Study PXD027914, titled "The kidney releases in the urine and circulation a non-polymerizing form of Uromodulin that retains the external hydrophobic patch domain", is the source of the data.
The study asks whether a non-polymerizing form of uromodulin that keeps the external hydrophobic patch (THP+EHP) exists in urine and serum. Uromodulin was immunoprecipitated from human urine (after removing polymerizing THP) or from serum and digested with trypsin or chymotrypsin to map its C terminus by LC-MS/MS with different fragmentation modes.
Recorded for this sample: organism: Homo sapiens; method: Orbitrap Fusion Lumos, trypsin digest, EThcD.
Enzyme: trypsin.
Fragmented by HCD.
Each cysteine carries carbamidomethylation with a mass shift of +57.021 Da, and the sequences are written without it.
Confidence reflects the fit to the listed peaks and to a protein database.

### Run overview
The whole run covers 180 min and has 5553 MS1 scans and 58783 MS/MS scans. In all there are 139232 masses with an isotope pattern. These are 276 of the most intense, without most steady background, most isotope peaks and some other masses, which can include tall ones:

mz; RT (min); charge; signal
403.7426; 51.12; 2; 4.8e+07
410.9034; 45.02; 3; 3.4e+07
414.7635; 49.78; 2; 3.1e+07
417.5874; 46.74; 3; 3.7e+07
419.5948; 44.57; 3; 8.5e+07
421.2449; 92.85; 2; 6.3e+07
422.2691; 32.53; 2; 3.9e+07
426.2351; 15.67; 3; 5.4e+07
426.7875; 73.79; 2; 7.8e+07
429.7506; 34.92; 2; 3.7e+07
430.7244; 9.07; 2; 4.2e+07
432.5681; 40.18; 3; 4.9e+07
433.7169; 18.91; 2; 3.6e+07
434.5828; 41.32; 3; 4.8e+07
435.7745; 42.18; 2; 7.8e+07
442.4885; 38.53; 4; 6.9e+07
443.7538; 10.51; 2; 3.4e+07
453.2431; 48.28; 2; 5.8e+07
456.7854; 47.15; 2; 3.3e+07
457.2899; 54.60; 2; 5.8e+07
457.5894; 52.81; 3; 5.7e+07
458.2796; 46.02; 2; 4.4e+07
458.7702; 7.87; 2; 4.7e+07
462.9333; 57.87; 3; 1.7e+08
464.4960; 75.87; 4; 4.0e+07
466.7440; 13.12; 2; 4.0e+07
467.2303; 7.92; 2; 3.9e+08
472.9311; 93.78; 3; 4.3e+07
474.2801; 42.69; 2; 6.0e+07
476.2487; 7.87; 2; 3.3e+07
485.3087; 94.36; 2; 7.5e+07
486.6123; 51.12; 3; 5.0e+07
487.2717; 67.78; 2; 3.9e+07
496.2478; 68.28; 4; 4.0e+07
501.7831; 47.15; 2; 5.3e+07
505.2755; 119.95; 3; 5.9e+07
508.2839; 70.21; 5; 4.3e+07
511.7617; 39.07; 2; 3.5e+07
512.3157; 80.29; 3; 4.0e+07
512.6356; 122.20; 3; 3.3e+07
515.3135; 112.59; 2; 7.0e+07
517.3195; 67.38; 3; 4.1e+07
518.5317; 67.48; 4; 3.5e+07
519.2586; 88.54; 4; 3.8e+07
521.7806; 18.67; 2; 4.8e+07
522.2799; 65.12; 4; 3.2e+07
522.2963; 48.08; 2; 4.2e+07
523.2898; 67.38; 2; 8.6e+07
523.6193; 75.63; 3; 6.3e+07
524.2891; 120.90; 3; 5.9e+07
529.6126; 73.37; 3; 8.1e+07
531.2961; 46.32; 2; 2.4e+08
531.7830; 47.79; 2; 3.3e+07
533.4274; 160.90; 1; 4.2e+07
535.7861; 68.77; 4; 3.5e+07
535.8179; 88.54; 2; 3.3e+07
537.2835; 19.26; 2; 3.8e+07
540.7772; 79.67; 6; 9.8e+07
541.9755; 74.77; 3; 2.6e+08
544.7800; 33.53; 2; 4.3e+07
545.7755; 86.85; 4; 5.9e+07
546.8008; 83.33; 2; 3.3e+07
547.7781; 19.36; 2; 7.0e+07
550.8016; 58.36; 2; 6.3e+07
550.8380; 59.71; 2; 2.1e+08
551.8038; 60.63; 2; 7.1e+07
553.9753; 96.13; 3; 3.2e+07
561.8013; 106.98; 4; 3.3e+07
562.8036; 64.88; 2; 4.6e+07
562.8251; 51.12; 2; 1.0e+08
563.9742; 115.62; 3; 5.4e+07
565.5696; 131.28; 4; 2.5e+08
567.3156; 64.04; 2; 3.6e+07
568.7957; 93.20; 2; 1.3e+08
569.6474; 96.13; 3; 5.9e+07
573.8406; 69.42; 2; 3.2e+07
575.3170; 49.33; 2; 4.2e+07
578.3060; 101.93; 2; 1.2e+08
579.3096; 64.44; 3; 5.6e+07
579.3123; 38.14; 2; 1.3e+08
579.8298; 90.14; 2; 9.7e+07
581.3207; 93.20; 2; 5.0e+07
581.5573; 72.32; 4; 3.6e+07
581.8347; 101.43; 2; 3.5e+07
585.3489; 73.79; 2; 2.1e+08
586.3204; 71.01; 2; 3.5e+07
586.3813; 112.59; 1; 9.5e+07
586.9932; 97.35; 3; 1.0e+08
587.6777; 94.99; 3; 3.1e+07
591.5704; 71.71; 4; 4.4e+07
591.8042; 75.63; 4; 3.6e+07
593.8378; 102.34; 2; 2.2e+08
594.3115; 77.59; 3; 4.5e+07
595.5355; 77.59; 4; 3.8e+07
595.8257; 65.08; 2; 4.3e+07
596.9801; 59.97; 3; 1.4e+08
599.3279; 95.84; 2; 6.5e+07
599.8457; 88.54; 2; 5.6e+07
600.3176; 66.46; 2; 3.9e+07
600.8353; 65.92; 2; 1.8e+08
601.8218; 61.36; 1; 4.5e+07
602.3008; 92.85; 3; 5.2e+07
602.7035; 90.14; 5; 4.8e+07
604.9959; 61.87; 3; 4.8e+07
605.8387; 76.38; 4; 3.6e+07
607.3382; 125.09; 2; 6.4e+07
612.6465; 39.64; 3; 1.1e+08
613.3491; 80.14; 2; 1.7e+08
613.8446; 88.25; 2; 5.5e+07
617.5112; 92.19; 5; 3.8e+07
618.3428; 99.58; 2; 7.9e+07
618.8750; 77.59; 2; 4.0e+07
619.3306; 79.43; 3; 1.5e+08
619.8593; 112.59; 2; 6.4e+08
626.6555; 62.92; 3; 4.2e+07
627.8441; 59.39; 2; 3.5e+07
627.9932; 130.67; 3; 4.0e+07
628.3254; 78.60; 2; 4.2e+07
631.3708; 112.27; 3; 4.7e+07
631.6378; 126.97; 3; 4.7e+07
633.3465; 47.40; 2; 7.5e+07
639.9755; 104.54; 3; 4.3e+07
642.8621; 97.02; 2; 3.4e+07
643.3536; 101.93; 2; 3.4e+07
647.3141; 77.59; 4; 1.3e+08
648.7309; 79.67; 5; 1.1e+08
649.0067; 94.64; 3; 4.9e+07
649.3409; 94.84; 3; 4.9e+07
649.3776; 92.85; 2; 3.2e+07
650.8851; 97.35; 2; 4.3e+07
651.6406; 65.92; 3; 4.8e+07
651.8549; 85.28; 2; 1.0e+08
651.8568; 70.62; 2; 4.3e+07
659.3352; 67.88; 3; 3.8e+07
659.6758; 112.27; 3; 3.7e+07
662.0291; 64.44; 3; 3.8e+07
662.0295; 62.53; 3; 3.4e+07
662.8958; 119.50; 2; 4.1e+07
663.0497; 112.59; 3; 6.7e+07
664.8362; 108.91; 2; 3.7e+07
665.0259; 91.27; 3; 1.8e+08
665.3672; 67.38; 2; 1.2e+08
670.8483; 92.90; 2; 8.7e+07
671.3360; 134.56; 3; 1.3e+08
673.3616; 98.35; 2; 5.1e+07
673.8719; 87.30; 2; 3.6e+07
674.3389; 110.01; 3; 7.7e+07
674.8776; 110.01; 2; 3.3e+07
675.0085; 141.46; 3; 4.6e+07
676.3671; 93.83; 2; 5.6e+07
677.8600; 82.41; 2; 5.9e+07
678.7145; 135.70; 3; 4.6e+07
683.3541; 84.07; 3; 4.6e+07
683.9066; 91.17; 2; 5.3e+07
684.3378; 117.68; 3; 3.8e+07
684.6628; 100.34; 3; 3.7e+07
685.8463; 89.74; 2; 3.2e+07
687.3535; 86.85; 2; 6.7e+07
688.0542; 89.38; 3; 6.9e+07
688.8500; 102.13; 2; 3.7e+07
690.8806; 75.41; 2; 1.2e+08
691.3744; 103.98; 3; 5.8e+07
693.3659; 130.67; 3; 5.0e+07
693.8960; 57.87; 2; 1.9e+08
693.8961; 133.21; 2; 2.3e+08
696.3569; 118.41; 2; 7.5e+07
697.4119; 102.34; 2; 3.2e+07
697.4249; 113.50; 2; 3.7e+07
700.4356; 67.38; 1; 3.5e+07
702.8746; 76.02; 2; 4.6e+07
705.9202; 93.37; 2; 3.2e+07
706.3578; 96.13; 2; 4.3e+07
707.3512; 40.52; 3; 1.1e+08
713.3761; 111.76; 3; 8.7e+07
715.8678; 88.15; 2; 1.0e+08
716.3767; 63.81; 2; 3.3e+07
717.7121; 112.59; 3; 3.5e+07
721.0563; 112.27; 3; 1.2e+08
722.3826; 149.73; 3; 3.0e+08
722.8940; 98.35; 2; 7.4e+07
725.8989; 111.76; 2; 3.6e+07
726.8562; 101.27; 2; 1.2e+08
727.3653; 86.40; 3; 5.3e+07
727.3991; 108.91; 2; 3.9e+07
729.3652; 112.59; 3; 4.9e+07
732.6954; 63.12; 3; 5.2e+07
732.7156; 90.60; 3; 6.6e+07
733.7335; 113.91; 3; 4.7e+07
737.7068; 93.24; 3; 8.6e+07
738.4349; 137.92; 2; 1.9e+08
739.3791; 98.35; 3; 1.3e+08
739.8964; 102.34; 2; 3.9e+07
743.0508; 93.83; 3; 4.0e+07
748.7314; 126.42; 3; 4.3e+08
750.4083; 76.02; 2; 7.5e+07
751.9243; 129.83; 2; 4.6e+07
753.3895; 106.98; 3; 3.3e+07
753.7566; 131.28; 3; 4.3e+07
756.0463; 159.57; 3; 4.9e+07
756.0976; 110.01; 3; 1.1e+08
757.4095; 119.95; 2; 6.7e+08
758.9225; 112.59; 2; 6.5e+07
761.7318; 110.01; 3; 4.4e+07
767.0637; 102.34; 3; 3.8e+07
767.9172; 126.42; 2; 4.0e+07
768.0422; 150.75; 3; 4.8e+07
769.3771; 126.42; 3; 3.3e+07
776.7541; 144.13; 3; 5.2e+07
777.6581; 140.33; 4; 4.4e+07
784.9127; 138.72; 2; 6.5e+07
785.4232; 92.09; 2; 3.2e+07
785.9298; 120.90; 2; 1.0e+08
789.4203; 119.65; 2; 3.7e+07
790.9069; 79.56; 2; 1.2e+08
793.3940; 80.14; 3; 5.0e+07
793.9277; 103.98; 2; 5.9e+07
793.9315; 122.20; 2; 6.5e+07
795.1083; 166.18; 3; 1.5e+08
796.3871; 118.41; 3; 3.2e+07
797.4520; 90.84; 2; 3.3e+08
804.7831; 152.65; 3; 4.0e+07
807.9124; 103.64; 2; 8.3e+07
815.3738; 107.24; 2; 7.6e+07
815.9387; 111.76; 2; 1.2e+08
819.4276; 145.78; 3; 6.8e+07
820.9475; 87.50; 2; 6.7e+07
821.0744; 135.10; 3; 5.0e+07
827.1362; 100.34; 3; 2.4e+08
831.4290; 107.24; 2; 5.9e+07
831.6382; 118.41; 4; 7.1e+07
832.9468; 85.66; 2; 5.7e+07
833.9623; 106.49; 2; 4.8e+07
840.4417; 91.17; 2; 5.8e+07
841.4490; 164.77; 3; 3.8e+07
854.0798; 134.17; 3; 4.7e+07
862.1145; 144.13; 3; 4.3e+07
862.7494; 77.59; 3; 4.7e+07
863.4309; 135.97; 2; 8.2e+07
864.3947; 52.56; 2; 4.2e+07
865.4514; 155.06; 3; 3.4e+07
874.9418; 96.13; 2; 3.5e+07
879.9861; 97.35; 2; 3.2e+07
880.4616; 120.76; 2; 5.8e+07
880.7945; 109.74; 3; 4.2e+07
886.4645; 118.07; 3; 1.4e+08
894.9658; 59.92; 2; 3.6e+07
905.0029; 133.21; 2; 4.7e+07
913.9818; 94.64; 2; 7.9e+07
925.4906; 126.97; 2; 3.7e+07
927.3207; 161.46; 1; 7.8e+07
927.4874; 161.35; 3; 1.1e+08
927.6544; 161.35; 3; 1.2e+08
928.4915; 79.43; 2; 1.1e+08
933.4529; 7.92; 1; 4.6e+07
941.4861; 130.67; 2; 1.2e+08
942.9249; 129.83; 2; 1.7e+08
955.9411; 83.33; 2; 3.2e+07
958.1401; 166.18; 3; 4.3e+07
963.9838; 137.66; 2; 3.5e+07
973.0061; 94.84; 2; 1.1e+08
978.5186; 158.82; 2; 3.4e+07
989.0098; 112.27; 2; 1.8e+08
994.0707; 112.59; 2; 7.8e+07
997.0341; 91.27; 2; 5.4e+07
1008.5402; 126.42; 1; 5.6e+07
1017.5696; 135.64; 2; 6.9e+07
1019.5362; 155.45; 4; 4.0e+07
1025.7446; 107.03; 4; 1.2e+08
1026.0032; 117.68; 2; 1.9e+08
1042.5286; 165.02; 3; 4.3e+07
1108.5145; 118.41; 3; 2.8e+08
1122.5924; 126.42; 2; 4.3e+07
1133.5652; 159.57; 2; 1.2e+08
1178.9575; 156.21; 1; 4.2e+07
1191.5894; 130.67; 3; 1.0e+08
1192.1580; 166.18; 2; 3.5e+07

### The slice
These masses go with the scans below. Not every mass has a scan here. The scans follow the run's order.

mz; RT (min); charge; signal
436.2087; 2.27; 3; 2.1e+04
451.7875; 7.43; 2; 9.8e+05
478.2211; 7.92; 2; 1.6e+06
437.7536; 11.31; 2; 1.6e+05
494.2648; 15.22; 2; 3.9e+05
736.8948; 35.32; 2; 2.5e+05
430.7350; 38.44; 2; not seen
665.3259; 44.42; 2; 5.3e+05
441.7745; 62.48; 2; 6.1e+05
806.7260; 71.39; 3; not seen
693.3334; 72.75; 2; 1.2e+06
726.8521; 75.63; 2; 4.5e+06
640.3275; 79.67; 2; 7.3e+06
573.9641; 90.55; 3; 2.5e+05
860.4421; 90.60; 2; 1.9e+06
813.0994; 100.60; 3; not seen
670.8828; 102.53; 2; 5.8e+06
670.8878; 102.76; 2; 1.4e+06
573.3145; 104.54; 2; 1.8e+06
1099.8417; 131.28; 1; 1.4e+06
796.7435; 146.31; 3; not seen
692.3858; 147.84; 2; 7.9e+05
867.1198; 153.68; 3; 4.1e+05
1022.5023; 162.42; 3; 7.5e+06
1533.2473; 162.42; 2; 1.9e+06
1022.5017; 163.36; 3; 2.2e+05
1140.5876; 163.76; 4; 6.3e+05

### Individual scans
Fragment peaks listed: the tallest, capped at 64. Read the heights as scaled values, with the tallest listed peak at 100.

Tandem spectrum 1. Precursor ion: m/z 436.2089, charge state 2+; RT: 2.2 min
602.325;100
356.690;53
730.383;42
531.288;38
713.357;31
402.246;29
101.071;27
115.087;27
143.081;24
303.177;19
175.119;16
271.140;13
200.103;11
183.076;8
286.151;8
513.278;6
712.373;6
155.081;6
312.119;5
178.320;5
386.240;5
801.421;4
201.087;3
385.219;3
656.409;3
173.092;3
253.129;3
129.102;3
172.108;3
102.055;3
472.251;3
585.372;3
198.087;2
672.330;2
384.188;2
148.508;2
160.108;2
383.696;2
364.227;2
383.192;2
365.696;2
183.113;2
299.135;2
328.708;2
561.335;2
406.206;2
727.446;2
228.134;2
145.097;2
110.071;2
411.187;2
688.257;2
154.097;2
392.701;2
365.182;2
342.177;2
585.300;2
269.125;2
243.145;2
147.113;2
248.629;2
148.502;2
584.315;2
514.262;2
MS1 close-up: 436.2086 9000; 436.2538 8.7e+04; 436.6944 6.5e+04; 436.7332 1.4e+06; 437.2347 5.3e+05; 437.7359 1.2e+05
Top hit: no confident match
Seems to contain ions of: AAQAEVQR, charge 2, m/z 436.73; its peaks: 143.081 [b2], 175.119 [y1], 271.140 [b3], 303.177 [y2], 342.177 [b4], 402.246 [y3], 531.288 [y4], 602.325 [y5], 730.383 [y6], 801.421 [y7]

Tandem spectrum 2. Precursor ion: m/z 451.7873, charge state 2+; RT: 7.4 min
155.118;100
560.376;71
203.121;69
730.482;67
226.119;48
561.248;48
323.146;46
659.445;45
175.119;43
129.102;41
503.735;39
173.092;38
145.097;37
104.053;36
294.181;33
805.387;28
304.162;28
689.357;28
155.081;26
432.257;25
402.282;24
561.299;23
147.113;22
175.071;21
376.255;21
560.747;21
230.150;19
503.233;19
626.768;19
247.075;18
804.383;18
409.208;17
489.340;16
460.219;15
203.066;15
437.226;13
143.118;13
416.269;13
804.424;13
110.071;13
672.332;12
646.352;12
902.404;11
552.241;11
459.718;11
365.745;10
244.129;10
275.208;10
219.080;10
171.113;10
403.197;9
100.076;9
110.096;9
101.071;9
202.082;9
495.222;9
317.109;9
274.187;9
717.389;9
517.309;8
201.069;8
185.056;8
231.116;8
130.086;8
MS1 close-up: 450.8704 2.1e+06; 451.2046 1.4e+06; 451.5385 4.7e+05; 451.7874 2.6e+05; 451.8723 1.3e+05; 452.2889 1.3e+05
Top hit: ATAVAITKK
Posterior probability: 0.99
Peak labels: 560.376 [y5], 730.482 [y7], 226.119 [b3-H2O], 659.445 [y6], 129.102 [y1-H2O], 173.092 [b2], 145.097 [a2], 155.081 [b2-H2O], 147.113 [y1], 376.255 [y3], 489.340 [y4], 416.269 [y8²⁺], 365.745 [y7²⁺], 244.129 [b3], 275.208 [y2], 130.086 [y1-NH3]

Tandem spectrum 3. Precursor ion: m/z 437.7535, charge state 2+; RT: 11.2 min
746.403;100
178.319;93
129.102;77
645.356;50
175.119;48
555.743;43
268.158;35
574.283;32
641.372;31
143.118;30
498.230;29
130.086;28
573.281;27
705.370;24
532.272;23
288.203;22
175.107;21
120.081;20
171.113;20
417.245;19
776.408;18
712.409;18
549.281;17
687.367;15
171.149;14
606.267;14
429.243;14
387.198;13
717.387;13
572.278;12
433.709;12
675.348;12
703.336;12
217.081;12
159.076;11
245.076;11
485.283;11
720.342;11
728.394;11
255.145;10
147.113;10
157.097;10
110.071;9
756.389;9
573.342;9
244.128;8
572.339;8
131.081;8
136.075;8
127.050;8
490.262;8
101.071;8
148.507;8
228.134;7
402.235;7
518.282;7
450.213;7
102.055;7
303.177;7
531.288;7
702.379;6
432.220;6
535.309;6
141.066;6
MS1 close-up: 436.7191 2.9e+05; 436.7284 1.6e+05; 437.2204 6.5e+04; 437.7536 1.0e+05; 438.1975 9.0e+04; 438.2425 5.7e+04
Top hit: KTIDELR
Posterior probability: 0.98
Peak labels: 746.403 [y6], 645.356 [y5], 175.119 [y1], 532.272 [y4], 288.203 [y2], 417.245 [y3], 429.243 [p-NH3²⁺], 728.394 [y6-H2O], 102.055 [immonium E]
Likely interfering peptide: VAGVVM[Oxidation]QR, charge 2, m/z 438.24; its peaks: 171.113 [b2], 228.134 [b3], 303.177 [y2], 450.213 [y3], 549.281 [y4], 705.370 [y6], 776.408 [y7]

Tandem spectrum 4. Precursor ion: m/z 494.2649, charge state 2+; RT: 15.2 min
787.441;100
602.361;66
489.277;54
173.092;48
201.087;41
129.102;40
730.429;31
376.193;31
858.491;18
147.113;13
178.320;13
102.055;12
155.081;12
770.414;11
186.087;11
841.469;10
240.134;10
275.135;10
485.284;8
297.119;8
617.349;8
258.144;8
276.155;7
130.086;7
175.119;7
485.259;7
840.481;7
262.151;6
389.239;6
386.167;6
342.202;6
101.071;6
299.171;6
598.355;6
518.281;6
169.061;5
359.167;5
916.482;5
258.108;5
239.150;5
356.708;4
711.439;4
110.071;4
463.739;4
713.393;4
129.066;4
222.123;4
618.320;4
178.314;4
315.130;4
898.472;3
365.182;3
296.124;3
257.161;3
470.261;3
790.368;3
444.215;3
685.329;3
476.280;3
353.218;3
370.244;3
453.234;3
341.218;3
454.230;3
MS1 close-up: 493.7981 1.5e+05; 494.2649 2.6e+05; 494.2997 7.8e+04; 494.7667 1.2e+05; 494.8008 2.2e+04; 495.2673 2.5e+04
Top hit: AEGQLINSR
Posterior probability: 0.99
Peak labels: 787.441 [y7], 602.361 [y5], 489.277 [y4], 173.092 [a2], 201.087 [b2], 376.193 [y3], 102.055 [immonium E], 770.414 [y7-NH3], 186.087 [internal GQ], 297.119 [internal EGQ-H2O], 175.119 [y1], 485.259 [p-H2O²⁺], 262.151 [y2], 386.167 [b4], 101.071 [immonium Q], 299.171 [internal GQL], 359.167 [y3-NH3], 916.482 [y8], 258.108 [b3], 356.708 [y6-H2O²⁺], 713.393 [y6-NH3], 315.130 [internal EGQ], 898.472 [y8-H2O], 341.218 [internal LIN]

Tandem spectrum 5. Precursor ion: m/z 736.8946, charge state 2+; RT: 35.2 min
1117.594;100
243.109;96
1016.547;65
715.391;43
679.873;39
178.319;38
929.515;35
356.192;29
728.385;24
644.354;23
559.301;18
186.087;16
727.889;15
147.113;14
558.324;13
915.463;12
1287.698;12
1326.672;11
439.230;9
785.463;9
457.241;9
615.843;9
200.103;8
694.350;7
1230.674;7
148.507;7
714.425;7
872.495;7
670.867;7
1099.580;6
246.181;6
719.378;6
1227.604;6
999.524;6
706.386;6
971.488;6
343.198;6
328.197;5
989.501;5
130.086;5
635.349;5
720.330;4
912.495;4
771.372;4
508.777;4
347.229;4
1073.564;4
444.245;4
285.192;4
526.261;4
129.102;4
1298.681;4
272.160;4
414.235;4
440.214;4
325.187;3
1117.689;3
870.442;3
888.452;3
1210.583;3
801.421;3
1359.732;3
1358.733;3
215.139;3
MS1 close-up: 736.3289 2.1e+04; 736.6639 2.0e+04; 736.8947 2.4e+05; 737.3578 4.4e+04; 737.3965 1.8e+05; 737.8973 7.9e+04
Top hit: [Carbamyl]-AAGLTSGSARPNTVK
Posterior probability: 0.85
Peak labels: 1117.594 [y11], 243.109 [b3], 1016.547 [y10], 679.873 [y14²⁺], 929.515 [y9], 356.192 [b4], 728.385 [p-NH3²⁺], 644.354 [y13²⁺], 559.301 [y11²⁺], 186.087 [b2], 727.889 [p-H2O²⁺], 147.113 [y1], 558.324 [y5], 915.463 [b10], 1287.698 [y13], 1326.672 [b14], 439.230 [b5-H2O], 785.463 [y7], 457.241 [b5], 615.843 [y12²⁺], 1230.674 [y12], 714.425 [y6], 872.495 [y8], 670.867 [y14-H2O²⁺], 1099.580 [y11-H2O], 246.181 [y2], 1227.604 [b13], 999.524 [y10-NH3], 343.198 [internal AGLT], 328.197 [a4], 130.086 [y1-NH3], 635.349 [y13-H2O²⁺], 912.495 [y9-NH3], 508.777 [y10²⁺], 347.229 [y3], 444.245 [y4-NH3], 526.261 [b6-H2O], 129.102 [y1-H2O], 1298.681 [a14], 272.160 [internal GLT], 1210.583 [b13-NH3], 1359.732 [y14 13C], 1358.733 [y14], 215.139 [internal LT]

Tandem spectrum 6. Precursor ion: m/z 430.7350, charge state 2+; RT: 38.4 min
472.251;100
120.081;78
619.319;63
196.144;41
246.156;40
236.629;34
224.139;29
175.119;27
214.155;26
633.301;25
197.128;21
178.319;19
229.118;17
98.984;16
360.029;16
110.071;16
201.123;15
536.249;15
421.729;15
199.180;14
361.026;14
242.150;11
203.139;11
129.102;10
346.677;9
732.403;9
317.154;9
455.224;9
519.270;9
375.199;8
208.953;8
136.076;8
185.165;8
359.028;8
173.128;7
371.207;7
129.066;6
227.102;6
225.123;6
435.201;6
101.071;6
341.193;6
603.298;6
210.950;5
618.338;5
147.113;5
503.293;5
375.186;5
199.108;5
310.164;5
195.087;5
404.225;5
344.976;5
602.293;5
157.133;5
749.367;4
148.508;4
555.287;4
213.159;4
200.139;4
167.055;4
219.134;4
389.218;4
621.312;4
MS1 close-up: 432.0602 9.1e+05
Top hit: QLFPEAR
Posterior probability: 0.99
Peak labels: 472.251 [y4], 120.081 [immonium F], 619.319 [y5], 246.156 [y2], 236.629 [y4²⁺], 224.139 [b2-H2O], 175.119 [y1], 214.155 [a2], 421.729 [p-H2O²⁺], 242.150 [b2], 732.403 [y6], 455.224 [y4-NH3], 375.199 [y3], 371.207 [b3-H2O], 227.102 [internal PE], 225.123 [b2-NH3], 101.071 [a1], 199.108 [internal PE-CO], 310.164 [y5²⁺], 602.293 [y5-NH3], 389.218 [b3]

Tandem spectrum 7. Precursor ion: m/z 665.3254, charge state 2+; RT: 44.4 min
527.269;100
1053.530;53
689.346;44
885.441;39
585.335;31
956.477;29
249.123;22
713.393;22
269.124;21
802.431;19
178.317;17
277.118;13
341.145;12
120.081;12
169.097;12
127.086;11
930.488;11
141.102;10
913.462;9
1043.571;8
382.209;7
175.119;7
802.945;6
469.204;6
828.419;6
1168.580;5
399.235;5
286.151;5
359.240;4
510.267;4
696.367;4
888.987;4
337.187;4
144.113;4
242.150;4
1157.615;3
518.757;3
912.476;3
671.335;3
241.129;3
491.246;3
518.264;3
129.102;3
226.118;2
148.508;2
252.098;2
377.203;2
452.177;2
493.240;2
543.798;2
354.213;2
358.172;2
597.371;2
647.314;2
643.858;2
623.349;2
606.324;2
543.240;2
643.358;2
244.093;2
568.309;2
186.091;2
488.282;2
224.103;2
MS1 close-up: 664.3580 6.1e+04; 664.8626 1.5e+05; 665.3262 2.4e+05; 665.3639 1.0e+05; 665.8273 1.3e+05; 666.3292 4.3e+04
Top hit: FEPAGDQPEAIR
Posterior probability: 0.99
Peak labels: 527.269 [y10²⁺], 1053.530 [y10], 885.441 [y8], 585.335 [y5], 956.477 [y9], 249.123 [a2], 713.393 [y6], 277.118 [b2], 341.145 [internal DQP], 120.081 [immonium F], 169.097 [internal PA], 141.102 [internal PA-CO], 175.119 [y1], 469.204 [internal PAGDQ], 828.419 [y7], 359.240 [y3], 696.367 [y6-NH3], 518.757 [y10-NH3²⁺], 518.264 [y10-H2O²⁺], 226.118 [internal QP], 244.093 [internal DQ], 568.309 [y5-NH3], 488.282 [y4]

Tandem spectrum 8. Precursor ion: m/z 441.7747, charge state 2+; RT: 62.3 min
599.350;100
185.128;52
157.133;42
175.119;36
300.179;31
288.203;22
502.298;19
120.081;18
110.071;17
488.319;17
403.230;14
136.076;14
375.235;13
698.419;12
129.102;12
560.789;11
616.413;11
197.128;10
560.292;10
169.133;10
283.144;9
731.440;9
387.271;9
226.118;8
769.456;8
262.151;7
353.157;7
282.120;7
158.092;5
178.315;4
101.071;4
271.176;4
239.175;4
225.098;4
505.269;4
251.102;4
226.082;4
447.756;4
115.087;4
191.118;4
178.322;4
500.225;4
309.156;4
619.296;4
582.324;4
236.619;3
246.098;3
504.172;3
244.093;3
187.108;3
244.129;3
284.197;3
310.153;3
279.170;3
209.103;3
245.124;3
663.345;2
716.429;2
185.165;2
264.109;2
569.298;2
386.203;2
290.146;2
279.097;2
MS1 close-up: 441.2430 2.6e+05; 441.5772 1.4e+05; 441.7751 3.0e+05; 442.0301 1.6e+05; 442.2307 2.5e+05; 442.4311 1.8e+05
Top hit: LAVPVIDR
Posterior probability: 0.95
Peak labels: 599.350 [y5], 185.128 [b2], 157.133 [a2], 175.119 [y1], 300.179 [y5²⁺], 502.298 [y4], 403.230 [y3], 698.419 [y6], 197.128 [internal VP], 169.133 [internal VP-CO], 769.456 [y7], 158.092 [y1-NH3], 582.324 [y5-NH3], 284.197 [b3], 386.203 [y3-NH3], 290.146 [y2]

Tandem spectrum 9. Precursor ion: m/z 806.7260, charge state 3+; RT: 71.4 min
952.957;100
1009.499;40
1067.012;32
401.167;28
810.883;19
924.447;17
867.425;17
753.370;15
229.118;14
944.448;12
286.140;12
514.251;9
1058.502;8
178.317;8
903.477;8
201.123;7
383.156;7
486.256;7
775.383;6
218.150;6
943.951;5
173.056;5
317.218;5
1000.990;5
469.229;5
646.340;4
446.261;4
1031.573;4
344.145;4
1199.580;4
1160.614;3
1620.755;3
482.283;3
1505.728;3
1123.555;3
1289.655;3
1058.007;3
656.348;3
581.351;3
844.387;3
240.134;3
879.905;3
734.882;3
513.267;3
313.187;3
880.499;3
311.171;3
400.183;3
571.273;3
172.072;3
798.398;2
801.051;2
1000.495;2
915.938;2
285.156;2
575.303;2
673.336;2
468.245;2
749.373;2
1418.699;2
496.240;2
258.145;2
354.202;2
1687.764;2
Top hit: GDLDLGNLDSEEEKKEAEEVAK
Posterior probability: 0.99
Peak labels: 952.957 [y17²⁺], 1009.499 [y18²⁺], 1067.012 [y19²⁺], 401.167 [b4], 810.883 [y14²⁺], 924.447 [y16²⁺], 867.425 [y15²⁺], 753.370 [y13²⁺], 229.118 [internal DL], 944.448 [y17-NH3²⁺], 286.140 [b3], 514.251 [b5], 1058.502 [y19-NH3²⁺], 903.477 [y8], 201.123 [y2-NH3], 383.156 [b4-H2O], 486.256 [a5], 775.383 [y7], 218.150 [y2], 943.951 [y17-H2O²⁺], 173.056 [b2], 317.218 [y3], 1000.990 [y18-NH3²⁺], 646.340 [y6], 446.261 [y4], 1031.573 [y9], 344.145 [internal DLD], 1160.614 [y10], 1620.755 [y14], 1505.728 [y13], 1123.555 [y20²⁺], 1289.655 [y11], 1058.007 [y19-H2O²⁺], 400.183 [internal DLGN], 571.273 [b6], 172.072 [internal GN], 798.398 [b8], 801.051 [p-NH3³⁺], 1000.495 [y18-H2O²⁺], 915.938 [y16-NH3²⁺], 285.156 [internal LGN], 575.303 [y5], 749.373 [y20³⁺], 1418.699 [y12], 496.240 [b5-H2O], 258.145 [a3]

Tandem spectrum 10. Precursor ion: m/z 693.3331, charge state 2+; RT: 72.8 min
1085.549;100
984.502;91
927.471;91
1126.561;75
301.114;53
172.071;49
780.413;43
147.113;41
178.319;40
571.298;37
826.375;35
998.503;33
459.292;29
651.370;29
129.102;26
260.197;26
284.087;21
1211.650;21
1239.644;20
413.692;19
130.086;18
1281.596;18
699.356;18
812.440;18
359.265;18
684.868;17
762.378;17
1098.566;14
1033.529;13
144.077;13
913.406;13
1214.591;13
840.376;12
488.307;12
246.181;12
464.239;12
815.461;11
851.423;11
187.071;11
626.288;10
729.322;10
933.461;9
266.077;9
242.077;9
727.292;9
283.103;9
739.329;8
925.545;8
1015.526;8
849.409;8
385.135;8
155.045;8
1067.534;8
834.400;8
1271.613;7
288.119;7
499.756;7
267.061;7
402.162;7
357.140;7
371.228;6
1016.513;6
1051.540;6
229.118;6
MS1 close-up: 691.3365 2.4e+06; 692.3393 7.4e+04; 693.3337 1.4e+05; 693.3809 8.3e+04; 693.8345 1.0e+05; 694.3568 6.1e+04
Top hit: NGETGFEYELVK
Posterior probability: 0.99
Peak labels: 1085.549 [y9], 984.502 [y8], 301.114 [b3], 172.071 [b2], 780.413 [y6], 147.113 [y1], 651.370 [y5], 129.102 [y1-H2O], 284.087 [b3-NH3], 130.086 [y1-NH3], 359.265 [y3], 144.077 [a2], 1214.591 [y10], 488.307 [y4], 246.181 [y2], 464.239 [y7²⁺], 187.071 [internal GE], 283.103 [b3-H2O], 385.135 [b4-NH3], 155.045 [b2-NH3], 1067.534 [y9-H2O], 1271.613 [y11], 288.119 [internal GET], 402.162 [b4]
Likely interfering peptide: RLWDQIDAQIK, charge 2, m/z 693.38; its peaks: 260.197 [y2], 459.292 [y4], 571.298 [b4], 699.356 [b5], 812.440 [b6], 815.461 [y7], 927.471 [b7], 998.503 [b8], 1126.561 [b9], 1239.644 [b10]

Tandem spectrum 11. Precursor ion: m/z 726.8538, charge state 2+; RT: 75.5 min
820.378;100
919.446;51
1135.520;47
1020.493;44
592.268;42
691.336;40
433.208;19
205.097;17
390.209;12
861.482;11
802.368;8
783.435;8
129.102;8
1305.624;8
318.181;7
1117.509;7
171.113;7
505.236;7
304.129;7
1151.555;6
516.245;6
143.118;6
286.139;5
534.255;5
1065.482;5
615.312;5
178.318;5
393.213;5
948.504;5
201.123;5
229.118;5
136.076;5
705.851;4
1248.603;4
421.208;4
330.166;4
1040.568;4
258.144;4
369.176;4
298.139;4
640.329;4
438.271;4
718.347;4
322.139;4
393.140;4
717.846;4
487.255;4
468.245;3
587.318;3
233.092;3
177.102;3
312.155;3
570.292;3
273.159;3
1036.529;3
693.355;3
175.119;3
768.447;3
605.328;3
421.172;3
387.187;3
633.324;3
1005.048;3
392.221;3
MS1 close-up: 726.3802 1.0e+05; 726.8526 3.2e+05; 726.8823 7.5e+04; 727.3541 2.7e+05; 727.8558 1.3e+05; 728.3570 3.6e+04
Top hit: FGLDTVEVSDNTR
Posterior probability: 0.99
Peak labels: 820.378 [y7], 919.446 [y8], 1135.520 [y10], 1020.493 [y9], 592.268 [y5], 691.336 [y6], 433.208 [b4], 205.097 [b2], 390.209 [y3], 802.368 [y7-H2O], 1305.624 [y12], 318.181 [b3], 1117.509 [y10-H2O], 171.113 [internal GL], 505.236 [y4], 516.245 [b5-H2O], 143.118 [internal GL-CO], 286.139 [internal GLD], 534.255 [b5], 615.312 [b6-H2O], 201.123 [internal TV], 229.118 [internal LD], 1248.603 [y11], 330.166 [internal LDT], 718.347 [p-H2O²⁺ 13C], 717.846 [p-H2O²⁺], 177.102 [a2], 312.155 [internal LDT-H2O], 175.119 [y1], 605.328 [a6], 387.187 [internal GLDT], 633.324 [b6]

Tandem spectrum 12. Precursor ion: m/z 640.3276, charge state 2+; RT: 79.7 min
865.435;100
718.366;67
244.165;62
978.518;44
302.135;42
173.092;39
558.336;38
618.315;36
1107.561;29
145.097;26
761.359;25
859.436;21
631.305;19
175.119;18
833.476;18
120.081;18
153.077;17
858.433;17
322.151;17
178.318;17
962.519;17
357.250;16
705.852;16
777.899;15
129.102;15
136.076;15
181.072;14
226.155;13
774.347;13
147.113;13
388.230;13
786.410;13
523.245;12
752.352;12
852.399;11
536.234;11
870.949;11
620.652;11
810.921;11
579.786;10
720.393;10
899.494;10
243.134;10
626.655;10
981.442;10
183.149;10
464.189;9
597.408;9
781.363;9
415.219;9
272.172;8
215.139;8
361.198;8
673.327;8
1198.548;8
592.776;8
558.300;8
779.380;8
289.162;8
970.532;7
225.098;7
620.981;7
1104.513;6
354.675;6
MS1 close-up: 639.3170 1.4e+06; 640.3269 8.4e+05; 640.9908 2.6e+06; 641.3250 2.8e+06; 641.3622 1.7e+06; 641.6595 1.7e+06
Top hit: TAELFCGIVNR
Posterior probability: 0.99
Peak labels: 865.435 [y7], 718.366 [y6], 978.518 [y8], 302.135 [b3], 173.092 [b2], 558.336 [y5], 1107.561 [y9], 145.097 [a2], 175.119 [y1], 120.081 [immonium F], 388.230 [y3], 415.219 [b4], 289.162 [y2]

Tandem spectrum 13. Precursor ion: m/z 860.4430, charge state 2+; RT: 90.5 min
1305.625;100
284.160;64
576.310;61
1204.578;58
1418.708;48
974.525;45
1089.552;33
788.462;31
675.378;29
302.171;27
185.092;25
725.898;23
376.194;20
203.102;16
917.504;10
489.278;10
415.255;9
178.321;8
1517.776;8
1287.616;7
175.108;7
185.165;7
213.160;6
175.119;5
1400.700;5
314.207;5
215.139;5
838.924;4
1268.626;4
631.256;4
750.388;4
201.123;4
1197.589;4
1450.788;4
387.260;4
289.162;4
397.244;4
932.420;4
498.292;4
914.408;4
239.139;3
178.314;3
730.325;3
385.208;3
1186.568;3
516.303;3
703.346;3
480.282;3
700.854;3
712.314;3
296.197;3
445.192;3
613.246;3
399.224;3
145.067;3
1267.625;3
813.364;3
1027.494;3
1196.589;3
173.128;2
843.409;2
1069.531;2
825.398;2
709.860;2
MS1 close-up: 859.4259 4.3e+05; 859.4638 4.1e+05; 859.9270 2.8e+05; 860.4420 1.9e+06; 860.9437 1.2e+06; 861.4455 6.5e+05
Top hit: TTVLTDDGELVSLSNR
Posterior probability: 0.99
Peak labels: 1305.625 [y12], 284.160 [b3-H2O], 576.310 [y5], 1204.578 [y11], 1418.708 [y13], 974.525 [y9], 1089.552 [y10], 788.462 [y7], 675.378 [y6], 302.171 [b3], 185.092 [b2-H2O], 376.194 [y3], 203.102 [b2], 917.504 [y8], 489.278 [y4], 415.255 [b4], 1517.776 [y14], 1287.616 [y12-H2O], 175.108 [a2], 185.165 [internal VL-CO], 213.160 [internal VL], 175.119 [y1], 1400.700 [y13-H2O], 314.207 [internal TVL], 215.139 [internal LT], 750.388 [y14-H2O²⁺], 201.123 [internal TV], 387.260 [a4], 289.162 [y2], 397.244 [b4-H2O], 932.420 [b9], 498.292 [b5-H2O], 914.408 [b9-H2O], 1186.568 [y11-H2O], 516.303 [b5], 700.854 [y13-H2O²⁺], 296.197 [internal TVL-H2O], 445.192 [internal LTDD], 399.224 [internal GELV], 1027.494 [b10-H2O], 173.128 [internal TV-CO], 709.860 [y13²⁺]

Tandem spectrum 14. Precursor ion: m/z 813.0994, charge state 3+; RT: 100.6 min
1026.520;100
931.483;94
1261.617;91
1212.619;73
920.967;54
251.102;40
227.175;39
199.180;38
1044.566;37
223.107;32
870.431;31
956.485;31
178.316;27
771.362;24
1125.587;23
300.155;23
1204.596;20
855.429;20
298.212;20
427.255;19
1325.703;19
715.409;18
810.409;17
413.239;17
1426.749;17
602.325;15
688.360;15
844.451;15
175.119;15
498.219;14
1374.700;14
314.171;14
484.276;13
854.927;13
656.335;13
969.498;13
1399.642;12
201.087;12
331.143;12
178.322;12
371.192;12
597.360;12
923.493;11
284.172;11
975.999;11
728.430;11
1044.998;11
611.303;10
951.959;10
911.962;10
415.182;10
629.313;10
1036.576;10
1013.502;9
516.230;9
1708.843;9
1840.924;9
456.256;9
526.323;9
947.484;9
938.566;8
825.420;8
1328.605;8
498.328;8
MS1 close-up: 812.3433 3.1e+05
Top hit: ILAEVAPTSETISVGVVDAETAHK
Posterior probability: 0.99
Peak labels: 1026.520 [y10], 1212.619 [y12], 920.967 [y18²⁺], 227.175 [b2], 199.180 [a2], 870.431 [y8], 956.485 [y19²⁺], 771.362 [y7], 1125.587 [y11], 300.155 [internal AEV], 298.212 [b3], 427.255 [b4], 1325.703 [y13], 413.239 [internal LAEV], 1426.749 [y14], 314.171 [internal LAE], 656.335 [y6], 969.498 [y9], 201.087 [internal AE], 371.192 [internal AEVA], 597.360 [b6], 284.172 [y2], 911.962 [y18-H2O²⁺], 415.182 [internal PTSE], 629.313 [internal PTSETI], 516.230 [internal PTSET], 1840.924 [y18], 456.256 [y4], 526.323 [b5], 947.484 [y19-H2O²⁺], 498.328 [a5]

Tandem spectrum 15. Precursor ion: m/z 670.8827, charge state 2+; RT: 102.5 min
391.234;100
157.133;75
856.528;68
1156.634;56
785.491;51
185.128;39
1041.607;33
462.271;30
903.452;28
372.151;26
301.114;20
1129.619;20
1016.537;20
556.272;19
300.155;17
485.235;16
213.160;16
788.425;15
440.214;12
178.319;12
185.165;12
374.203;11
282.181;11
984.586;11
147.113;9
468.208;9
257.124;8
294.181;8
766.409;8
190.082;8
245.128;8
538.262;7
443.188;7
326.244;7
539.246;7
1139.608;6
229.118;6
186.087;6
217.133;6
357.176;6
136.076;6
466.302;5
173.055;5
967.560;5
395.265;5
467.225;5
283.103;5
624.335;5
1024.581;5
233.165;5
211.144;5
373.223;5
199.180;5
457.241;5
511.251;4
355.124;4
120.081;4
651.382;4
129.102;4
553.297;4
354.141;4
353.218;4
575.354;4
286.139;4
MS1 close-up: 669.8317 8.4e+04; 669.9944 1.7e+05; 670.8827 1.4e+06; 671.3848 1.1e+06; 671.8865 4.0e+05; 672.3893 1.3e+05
Top hit: ALDGQALPLAPFK
Posterior probability: 0.98
Peak labels: 391.234 [y3], 157.133 [a2], 856.528 [y8], 1156.634 [y11], 785.491 [y7], 185.128 [b2], 1041.607 [y10], 462.271 [y4], 372.151 [internal DGQA], 301.114 [internal DGQ], 556.272 [b6], 300.155 [b3], 485.235 [b5], 374.203 [y3-NH3], 282.181 [internal ALP], 984.586 [y9], 147.113 [y1], 468.208 [b5-NH3], 257.124 [internal GQA], 294.181 [y2], 766.409 [b8], 245.128 [internal PF], 538.262 [b6-H2O], 539.246 [b6-NH3], 1139.608 [y11-NH3], 229.118 [internal LD], 186.087 [internal GQ], 217.133 [internal PF-CO], 357.176 [b4], 173.055 [internal DG], 967.560 [y9-NH3], 395.265 [internal ALPL], 467.225 [b5-H2O], 1024.581 [y10-NH3], 211.144 [internal LP], 373.223 [y3-H2O], 457.241 [a5], 120.081 [immonium F], 129.102 [y1-H2O], 575.354 [y5], 286.139 [internal LDG]

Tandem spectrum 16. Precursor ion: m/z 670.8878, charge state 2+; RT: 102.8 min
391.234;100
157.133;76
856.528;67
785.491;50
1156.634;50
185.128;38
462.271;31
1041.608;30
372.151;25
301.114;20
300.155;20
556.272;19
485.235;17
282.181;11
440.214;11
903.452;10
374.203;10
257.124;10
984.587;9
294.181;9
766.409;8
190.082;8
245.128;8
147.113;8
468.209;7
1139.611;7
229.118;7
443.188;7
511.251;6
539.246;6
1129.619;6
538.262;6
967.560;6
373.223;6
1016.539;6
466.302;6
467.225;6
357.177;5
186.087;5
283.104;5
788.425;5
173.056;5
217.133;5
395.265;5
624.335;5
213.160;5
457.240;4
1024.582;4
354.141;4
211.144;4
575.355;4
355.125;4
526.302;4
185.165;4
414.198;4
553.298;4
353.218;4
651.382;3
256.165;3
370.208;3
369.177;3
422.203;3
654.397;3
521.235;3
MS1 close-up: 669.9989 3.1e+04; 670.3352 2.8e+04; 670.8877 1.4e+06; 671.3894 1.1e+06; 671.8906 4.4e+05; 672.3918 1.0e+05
The same precursor as scan 15 and at about the same time. The peaks in common include that scan's y3, y4, y5, y7, y8, y9, y10 and y11.
Top hit: ALDGQALPLAPFK
Posterior probability: 0.90
Peak labels: 391.234 [y3], 157.133 [a2], 856.528 [y8], 785.491 [y7], 1156.634 [y11], 185.128 [b2], 462.271 [y4], 1041.608 [y10], 372.151 [internal DGQA], 301.114 [internal DGQ], 300.155 [b3], 556.272 [b6], 485.235 [b5], 282.181 [internal ALP], 374.203 [y3-NH3], 257.124 [internal GQA], 984.587 [y9], 294.181 [y2], 766.409 [b8], 245.128 [internal PF], 147.113 [y1], 468.209 [b5-NH3], 1139.611 [y11-NH3], 229.118 [internal LD], 539.246 [b6-NH3], 538.262 [b6-H2O], 967.560 [y9-NH3], 373.223 [y3-H2O], 467.225 [b5-H2O], 357.177 [b4], 186.087 [internal GQ], 173.056 [internal DG], 217.133 [internal PF-CO], 395.265 [internal ALPL], 457.240 [a5], 1024.582 [y10-NH3], 211.144 [internal LP], 575.355 [y5], 526.302 [internal PLAPF], 414.198 [internal LDGQ], 370.208 [internal GQAL]

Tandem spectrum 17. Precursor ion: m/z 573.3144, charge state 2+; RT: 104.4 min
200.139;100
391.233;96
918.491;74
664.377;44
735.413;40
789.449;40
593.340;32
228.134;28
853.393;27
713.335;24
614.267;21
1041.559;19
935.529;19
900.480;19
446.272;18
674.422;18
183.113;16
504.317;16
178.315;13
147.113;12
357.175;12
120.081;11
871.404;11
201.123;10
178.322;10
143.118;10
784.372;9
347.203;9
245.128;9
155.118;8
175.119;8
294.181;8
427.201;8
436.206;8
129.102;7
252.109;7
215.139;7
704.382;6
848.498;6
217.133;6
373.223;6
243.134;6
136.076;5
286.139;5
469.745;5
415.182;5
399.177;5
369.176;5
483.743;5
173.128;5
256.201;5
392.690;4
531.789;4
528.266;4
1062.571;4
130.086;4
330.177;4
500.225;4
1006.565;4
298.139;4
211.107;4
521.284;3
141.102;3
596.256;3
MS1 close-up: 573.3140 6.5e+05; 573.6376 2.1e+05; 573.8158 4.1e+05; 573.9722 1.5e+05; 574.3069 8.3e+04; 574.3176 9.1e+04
Top hit: NLEDGLLPFK
Posterior probability: 0.99
Peak labels: 200.139 [a2], 391.233 [y3], 918.491 [y8], 789.449 [y7], 228.134 [b2], 900.480 [y8-H2O], 674.422 [y6], 504.317 [y4], 147.113 [y1], 357.175 [b3], 120.081 [immonium F], 245.128 [internal PF], 294.181 [y2], 129.102 [y1-H2O], 215.139 [internal LE-CO], 217.133 [internal PF-CO], 373.223 [y3-H2O], 243.134 [internal LE], 286.139 [internal DGL], 415.182 [internal LEDG], 130.086 [y1-NH3], 211.107 [b2-NH3]
Likely interfering peptide: NHFTNVASLAAFVTAR, charge 3, m/z 573.64; its peaks: 175.119 [y1], 252.109 [b2], 347.203 [y3], 399.177 [b3], 446.272 [y4], 500.225 [b4], 593.340 [y5], 614.267 [b5], 664.377 [y6], 713.335 [b6], 735.413 [y7], 784.372 [b7], 848.498 [y8], 871.404 [b8], 935.529 [y9], 1006.565 [y10]

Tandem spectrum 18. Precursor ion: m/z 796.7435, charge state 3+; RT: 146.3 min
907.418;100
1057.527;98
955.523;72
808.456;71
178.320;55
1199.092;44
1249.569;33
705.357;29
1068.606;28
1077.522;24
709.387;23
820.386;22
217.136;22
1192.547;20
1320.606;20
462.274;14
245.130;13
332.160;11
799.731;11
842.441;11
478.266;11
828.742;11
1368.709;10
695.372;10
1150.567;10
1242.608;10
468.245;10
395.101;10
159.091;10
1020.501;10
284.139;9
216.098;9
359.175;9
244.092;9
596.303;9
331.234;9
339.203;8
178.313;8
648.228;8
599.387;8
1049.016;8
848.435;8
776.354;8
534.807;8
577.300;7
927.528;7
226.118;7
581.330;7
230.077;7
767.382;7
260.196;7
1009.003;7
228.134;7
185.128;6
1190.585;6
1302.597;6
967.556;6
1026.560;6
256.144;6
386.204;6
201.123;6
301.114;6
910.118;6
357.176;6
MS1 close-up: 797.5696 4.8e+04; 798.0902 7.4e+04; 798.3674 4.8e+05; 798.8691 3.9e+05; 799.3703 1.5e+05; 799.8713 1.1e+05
Top hit: LPQIEQVFIAGDGLSDQDMAIK
Posterior probability: 0.99
Peak labels: 907.418 [y8], 955.523 [b8], 808.456 [b7], 1249.569 [y12], 705.357 [y6], 1068.606 [b9], 1077.522 [y10], 709.387 [b6], 820.386 [y7], 1192.547 [y11], 1320.606 [y13], 462.274 [y4], 1368.709 [b13], 695.372 [internal PQIEQV], 468.245 [internal PQIE], 1020.501 [y9], 216.098 [internal DQ-CO], 244.092 [internal DQ], 596.303 [internal PQIEQ], 331.234 [y3], 339.203 [b3], 577.300 [y5], 927.528 [a8], 226.118 [internal PQ], 581.330 [b5], 230.077 [internal GDG], 260.196 [y2], 228.134 [internal QV], 185.128 [internal IA], 1302.597 [y13-H2O], 201.123 [internal LS], 301.114 [internal AGDG], 357.176 [internal EQV]

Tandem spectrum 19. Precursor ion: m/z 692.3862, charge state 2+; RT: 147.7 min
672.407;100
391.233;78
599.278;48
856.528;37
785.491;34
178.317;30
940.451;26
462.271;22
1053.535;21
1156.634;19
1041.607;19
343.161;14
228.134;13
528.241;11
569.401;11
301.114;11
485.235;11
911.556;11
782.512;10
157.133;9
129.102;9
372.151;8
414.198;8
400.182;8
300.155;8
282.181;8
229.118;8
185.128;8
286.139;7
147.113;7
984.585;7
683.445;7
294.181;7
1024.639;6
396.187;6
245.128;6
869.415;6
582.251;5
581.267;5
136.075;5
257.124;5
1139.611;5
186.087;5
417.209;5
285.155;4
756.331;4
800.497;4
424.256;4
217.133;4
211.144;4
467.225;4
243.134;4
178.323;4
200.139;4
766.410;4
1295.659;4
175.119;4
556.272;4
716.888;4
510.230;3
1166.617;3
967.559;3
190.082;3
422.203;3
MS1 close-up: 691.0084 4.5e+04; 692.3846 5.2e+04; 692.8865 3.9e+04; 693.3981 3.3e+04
Against scan 16, this peptide measures about 43.00 Da heavier. Recurring here: that scan's y2, y3, y4, y7, y8, y9, y10 and y11. Moved by the same mass: that scan's b3 to 343.161, b4 to 400.182, b5 to 528.241, b6 to 599.278.
Top hit: [Carbamyl]-ALDGQALPLAPFK
Posterior probability: 0.80
Peak labels: 672.407 [y6], 391.233 [y3], 599.278 [b6], 856.528 [y8], 785.491 [y7], 462.271 [y4], 1156.634 [y11], 1041.607 [y10], 343.161 [b3], 228.134 [b2], 528.241 [b5], 301.114 [internal DGQ], 157.133 [internal AL-CO], 129.102 [y1-H2O], 372.151 [internal DGQA], 414.198 [internal LDGQ], 400.182 [b4], 282.181 [internal ALP], 229.118 [internal LD], 185.128 [internal AL], 286.139 [internal LDG], 147.113 [y1], 984.585 [y9], 294.181 [y2], 245.128 [internal PF], 582.251 [b6-NH3], 581.267 [b6-H2O], 257.124 [internal GQA], 1139.611 [y11-NH3], 186.087 [internal GQ], 217.133 [internal PF-CO], 211.144 [internal LP], 200.139 [a2], 510.230 [b5-H2O], 967.559 [y9-NH3]

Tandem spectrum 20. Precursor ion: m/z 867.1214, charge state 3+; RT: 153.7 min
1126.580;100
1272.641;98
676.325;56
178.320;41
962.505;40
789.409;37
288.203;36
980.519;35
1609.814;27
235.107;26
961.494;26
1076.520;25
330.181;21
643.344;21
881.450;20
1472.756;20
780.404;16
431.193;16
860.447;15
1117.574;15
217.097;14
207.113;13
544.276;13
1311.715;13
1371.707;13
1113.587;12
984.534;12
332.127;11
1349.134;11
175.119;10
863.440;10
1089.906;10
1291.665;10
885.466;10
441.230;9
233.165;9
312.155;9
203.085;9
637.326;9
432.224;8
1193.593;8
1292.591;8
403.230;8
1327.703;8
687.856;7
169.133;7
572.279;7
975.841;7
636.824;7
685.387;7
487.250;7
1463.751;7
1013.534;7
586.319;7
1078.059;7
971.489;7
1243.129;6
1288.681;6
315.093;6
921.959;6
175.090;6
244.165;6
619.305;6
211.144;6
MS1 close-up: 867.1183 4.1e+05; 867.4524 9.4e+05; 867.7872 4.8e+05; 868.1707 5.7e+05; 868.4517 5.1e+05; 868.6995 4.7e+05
Top hit: FSIPGFELVHTVPVDTALGTDDLR
Posterior probability: 0.99
Peak labels: 1126.580 [y21²⁺], 1272.641 [y12], 676.325 [y6], 962.505 [b18²⁺], 789.409 [y7], 288.203 [y2], 1609.814 [y15], 235.107 [b2], 961.494 [y9], 1076.520 [y10], 330.181 [b3-H2O], 643.344 [internal PGFELV], 1472.756 [y14], 431.193 [internal PGFE], 860.447 [y8], 1117.574 [y21-H2O²⁺], 217.097 [b2-H2O], 207.113 [a2], 544.276 [internal PGFEL], 1371.707 [y13], 175.119 [y1], 312.155 [internal PVD], 637.326 [y12²⁺ 13C], 403.230 [y3], 1327.703 [b12], 636.824 [y12²⁺], 1078.059 [y20²⁺], 619.305 [y5], 211.144 [internal IP]

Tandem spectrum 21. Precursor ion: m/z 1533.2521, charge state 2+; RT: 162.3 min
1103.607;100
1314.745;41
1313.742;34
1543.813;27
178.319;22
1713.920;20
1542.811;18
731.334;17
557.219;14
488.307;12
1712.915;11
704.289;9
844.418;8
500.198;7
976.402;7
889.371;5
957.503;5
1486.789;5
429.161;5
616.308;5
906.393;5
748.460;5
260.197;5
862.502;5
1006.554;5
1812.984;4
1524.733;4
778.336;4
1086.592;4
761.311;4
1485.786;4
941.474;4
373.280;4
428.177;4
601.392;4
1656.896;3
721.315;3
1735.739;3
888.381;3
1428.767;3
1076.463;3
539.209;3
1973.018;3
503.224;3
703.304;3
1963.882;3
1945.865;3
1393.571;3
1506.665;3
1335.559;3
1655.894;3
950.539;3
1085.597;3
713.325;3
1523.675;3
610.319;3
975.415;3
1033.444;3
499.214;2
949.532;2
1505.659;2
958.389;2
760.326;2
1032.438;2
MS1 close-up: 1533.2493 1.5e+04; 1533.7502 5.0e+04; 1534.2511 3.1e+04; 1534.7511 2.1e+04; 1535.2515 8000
Top hit: QTTDAGFGQSTCVGIGGDPIPGSNFIDILK
Posterior probability: 0.99
Peak labels: 1103.607 [y10], 1314.745 [y12 13C], 1313.742 [y12], 1543.813 [y15 13C], 1713.920 [y17 13C], 1542.811 [y15], 557.219 [b6-NH3], 488.307 [y4], 1712.915 [y17], 704.289 [b7-NH3], 500.198 [b5-NH3], 976.402 [b10-NH3], 889.371 [b9-NH3], 1486.789 [y14 13C], 429.161 [b4-NH3], 616.308 [internal PGSNFI], 906.393 [b9], 748.460 [y6], 260.197 [y2], 862.502 [y7], 1006.554 [y9], 1524.733 [p-NH3²⁺], 778.336 [b8], 761.311 [b8-NH3], 1485.786 [y14], 373.280 [y3], 428.177 [b4-H2O], 601.392 [y5], 1656.896 [y16 13C], 721.315 [b7], 888.381 [b9-H2O], 1428.767 [y13], 1076.463 [b11-H2O], 503.224 [internal PGSNF], 703.304 [b7-H2O], 1945.865 [b20-NH3], 1393.571 [b14-NH3], 1506.665 [b15-H2O 13C], 1335.559 [b13-H2O], 1655.894 [y16], 950.539 [y8 13C], 1085.597 [y10-H2O], 1523.675 [b15], 975.415 [b10-H2O], 499.214 [b5-H2O], 949.532 [y8], 1505.659 [b15-H2O], 760.326 [b8-H2O]

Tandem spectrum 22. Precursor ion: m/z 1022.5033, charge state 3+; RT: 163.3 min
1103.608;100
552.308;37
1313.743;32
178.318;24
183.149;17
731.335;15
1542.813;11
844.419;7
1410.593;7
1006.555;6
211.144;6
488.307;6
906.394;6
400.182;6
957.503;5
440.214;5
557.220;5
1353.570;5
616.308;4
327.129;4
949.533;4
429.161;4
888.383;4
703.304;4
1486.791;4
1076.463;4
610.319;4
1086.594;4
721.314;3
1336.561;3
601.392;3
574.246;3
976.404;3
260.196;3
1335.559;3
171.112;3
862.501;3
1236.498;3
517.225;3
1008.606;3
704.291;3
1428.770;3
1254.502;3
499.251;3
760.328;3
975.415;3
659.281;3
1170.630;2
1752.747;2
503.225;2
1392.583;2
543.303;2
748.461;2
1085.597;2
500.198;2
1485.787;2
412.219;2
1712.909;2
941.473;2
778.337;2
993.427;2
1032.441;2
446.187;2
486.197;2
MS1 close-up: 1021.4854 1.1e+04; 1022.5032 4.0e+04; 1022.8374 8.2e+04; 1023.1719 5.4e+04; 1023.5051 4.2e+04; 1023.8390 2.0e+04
Same neutral mass as scan 21, in a different charge state. Shared peaks include that scan's y8, y9, y10, y12, y13, y14, y15 and y17.
Top hit: QTTDAGFGQSTCVGIGGDPIPGSNFIDILK
Posterior probability: 0.99
Peak labels: 1103.608 [y10], 552.308 [y10²⁺], 1313.743 [y12], 183.149 [internal PI-CO], 1542.813 [y15], 1410.593 [b14], 1006.555 [y9], 211.144 [internal PI], 488.307 [y4], 906.394 [b9], 557.220 [b6-NH3], 1353.570 [b13], 616.308 [internal PGSNFI], 327.129 [internal GGDP], 949.533 [y8], 429.161 [b4-NH3], 888.383 [b9-H2O], 703.304 [b7-H2O], 1486.791 [y14 13C], 1076.463 [b11-H2O], 721.314 [b7], 1336.561 [b13-H2O 13C], 601.392 [y5], 574.246 [b6], 976.404 [b10-NH3], 260.196 [y2], 1335.559 [b13-H2O], 171.112 [internal GI], 862.501 [y7], 1236.498 [b12-H2O], 517.225 [b5], 704.291 [b7-NH3], 1428.770 [y13], 1254.502 [b12], 760.328 [b8-H2O], 975.415 [b10-H2O], 1752.747 [b18], 503.225 [internal PGSNF], 1392.583 [b14-H2O], 543.303 [y10-H2O²⁺], 748.461 [y6], 1085.597 [y10-H2O], 500.198 [b5-NH3], 1485.787 [y14], 1712.909 [y17], 778.337 [b8], 993.427 [b10], 446.187 [b4]

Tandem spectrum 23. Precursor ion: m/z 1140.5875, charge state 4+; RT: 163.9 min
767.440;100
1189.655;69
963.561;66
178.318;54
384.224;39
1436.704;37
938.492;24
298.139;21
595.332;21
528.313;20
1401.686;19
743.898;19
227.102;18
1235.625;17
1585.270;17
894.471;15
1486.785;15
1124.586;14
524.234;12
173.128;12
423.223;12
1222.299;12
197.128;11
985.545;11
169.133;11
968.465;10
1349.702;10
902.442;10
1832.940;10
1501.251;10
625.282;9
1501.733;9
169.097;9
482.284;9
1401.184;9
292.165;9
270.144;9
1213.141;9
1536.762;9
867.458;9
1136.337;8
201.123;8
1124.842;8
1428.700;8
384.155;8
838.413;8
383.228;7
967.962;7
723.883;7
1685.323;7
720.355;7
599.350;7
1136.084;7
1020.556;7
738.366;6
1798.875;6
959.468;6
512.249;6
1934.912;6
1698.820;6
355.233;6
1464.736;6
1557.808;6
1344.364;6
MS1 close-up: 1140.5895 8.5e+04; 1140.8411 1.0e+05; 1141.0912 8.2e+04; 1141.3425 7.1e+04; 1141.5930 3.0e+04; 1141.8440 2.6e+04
Top hit: not identified

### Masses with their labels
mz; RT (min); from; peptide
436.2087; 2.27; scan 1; not assigned
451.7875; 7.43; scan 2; ATAVAITKK
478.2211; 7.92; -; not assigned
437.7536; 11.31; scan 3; KTIDELR
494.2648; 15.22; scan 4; AEGQLINSR
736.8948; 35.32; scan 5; [Carbamyl]-AAGLTSGSARPNTVK
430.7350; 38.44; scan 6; QLFPEAR
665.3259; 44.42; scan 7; FEPAGDQPEAIR
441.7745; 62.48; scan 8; LAVPVIDR
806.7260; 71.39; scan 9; GDLDLGNLDSEEEKKEAEEVAK
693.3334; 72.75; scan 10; NGETGFEYELVK
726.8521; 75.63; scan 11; FGLDTVEVSDNTR
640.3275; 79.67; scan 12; TAELFCGIVNR
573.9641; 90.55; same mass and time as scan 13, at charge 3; TTVLTDDGELVSLSNR
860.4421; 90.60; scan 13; TTVLTDDGELVSLSNR
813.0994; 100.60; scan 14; ILAEVAPTSETISVGVVDAETAHK
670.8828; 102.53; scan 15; ALDGQALPLAPFK
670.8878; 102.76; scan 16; ALDGQALPLAPFK
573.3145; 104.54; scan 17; NLEDGLLPFK
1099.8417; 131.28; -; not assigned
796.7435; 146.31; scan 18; LPQIEQVFIAGDGLSDQDMAIK
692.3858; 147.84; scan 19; [Carbamyl]-ALDGQALPLAPFK (uncertain)
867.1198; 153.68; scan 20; FSIPGFELVHTVPVDTALGTDDLR
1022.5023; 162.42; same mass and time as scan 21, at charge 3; QTTDAGFGQSTCVGIGGDPIPGSNFIDILK
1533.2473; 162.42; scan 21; QTTDAGFGQSTCVGIGGDPIPGSNFIDILK
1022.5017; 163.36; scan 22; QTTDAGFGQSTCVGIGGDPIPGSNFIDILK
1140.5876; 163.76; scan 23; not assigned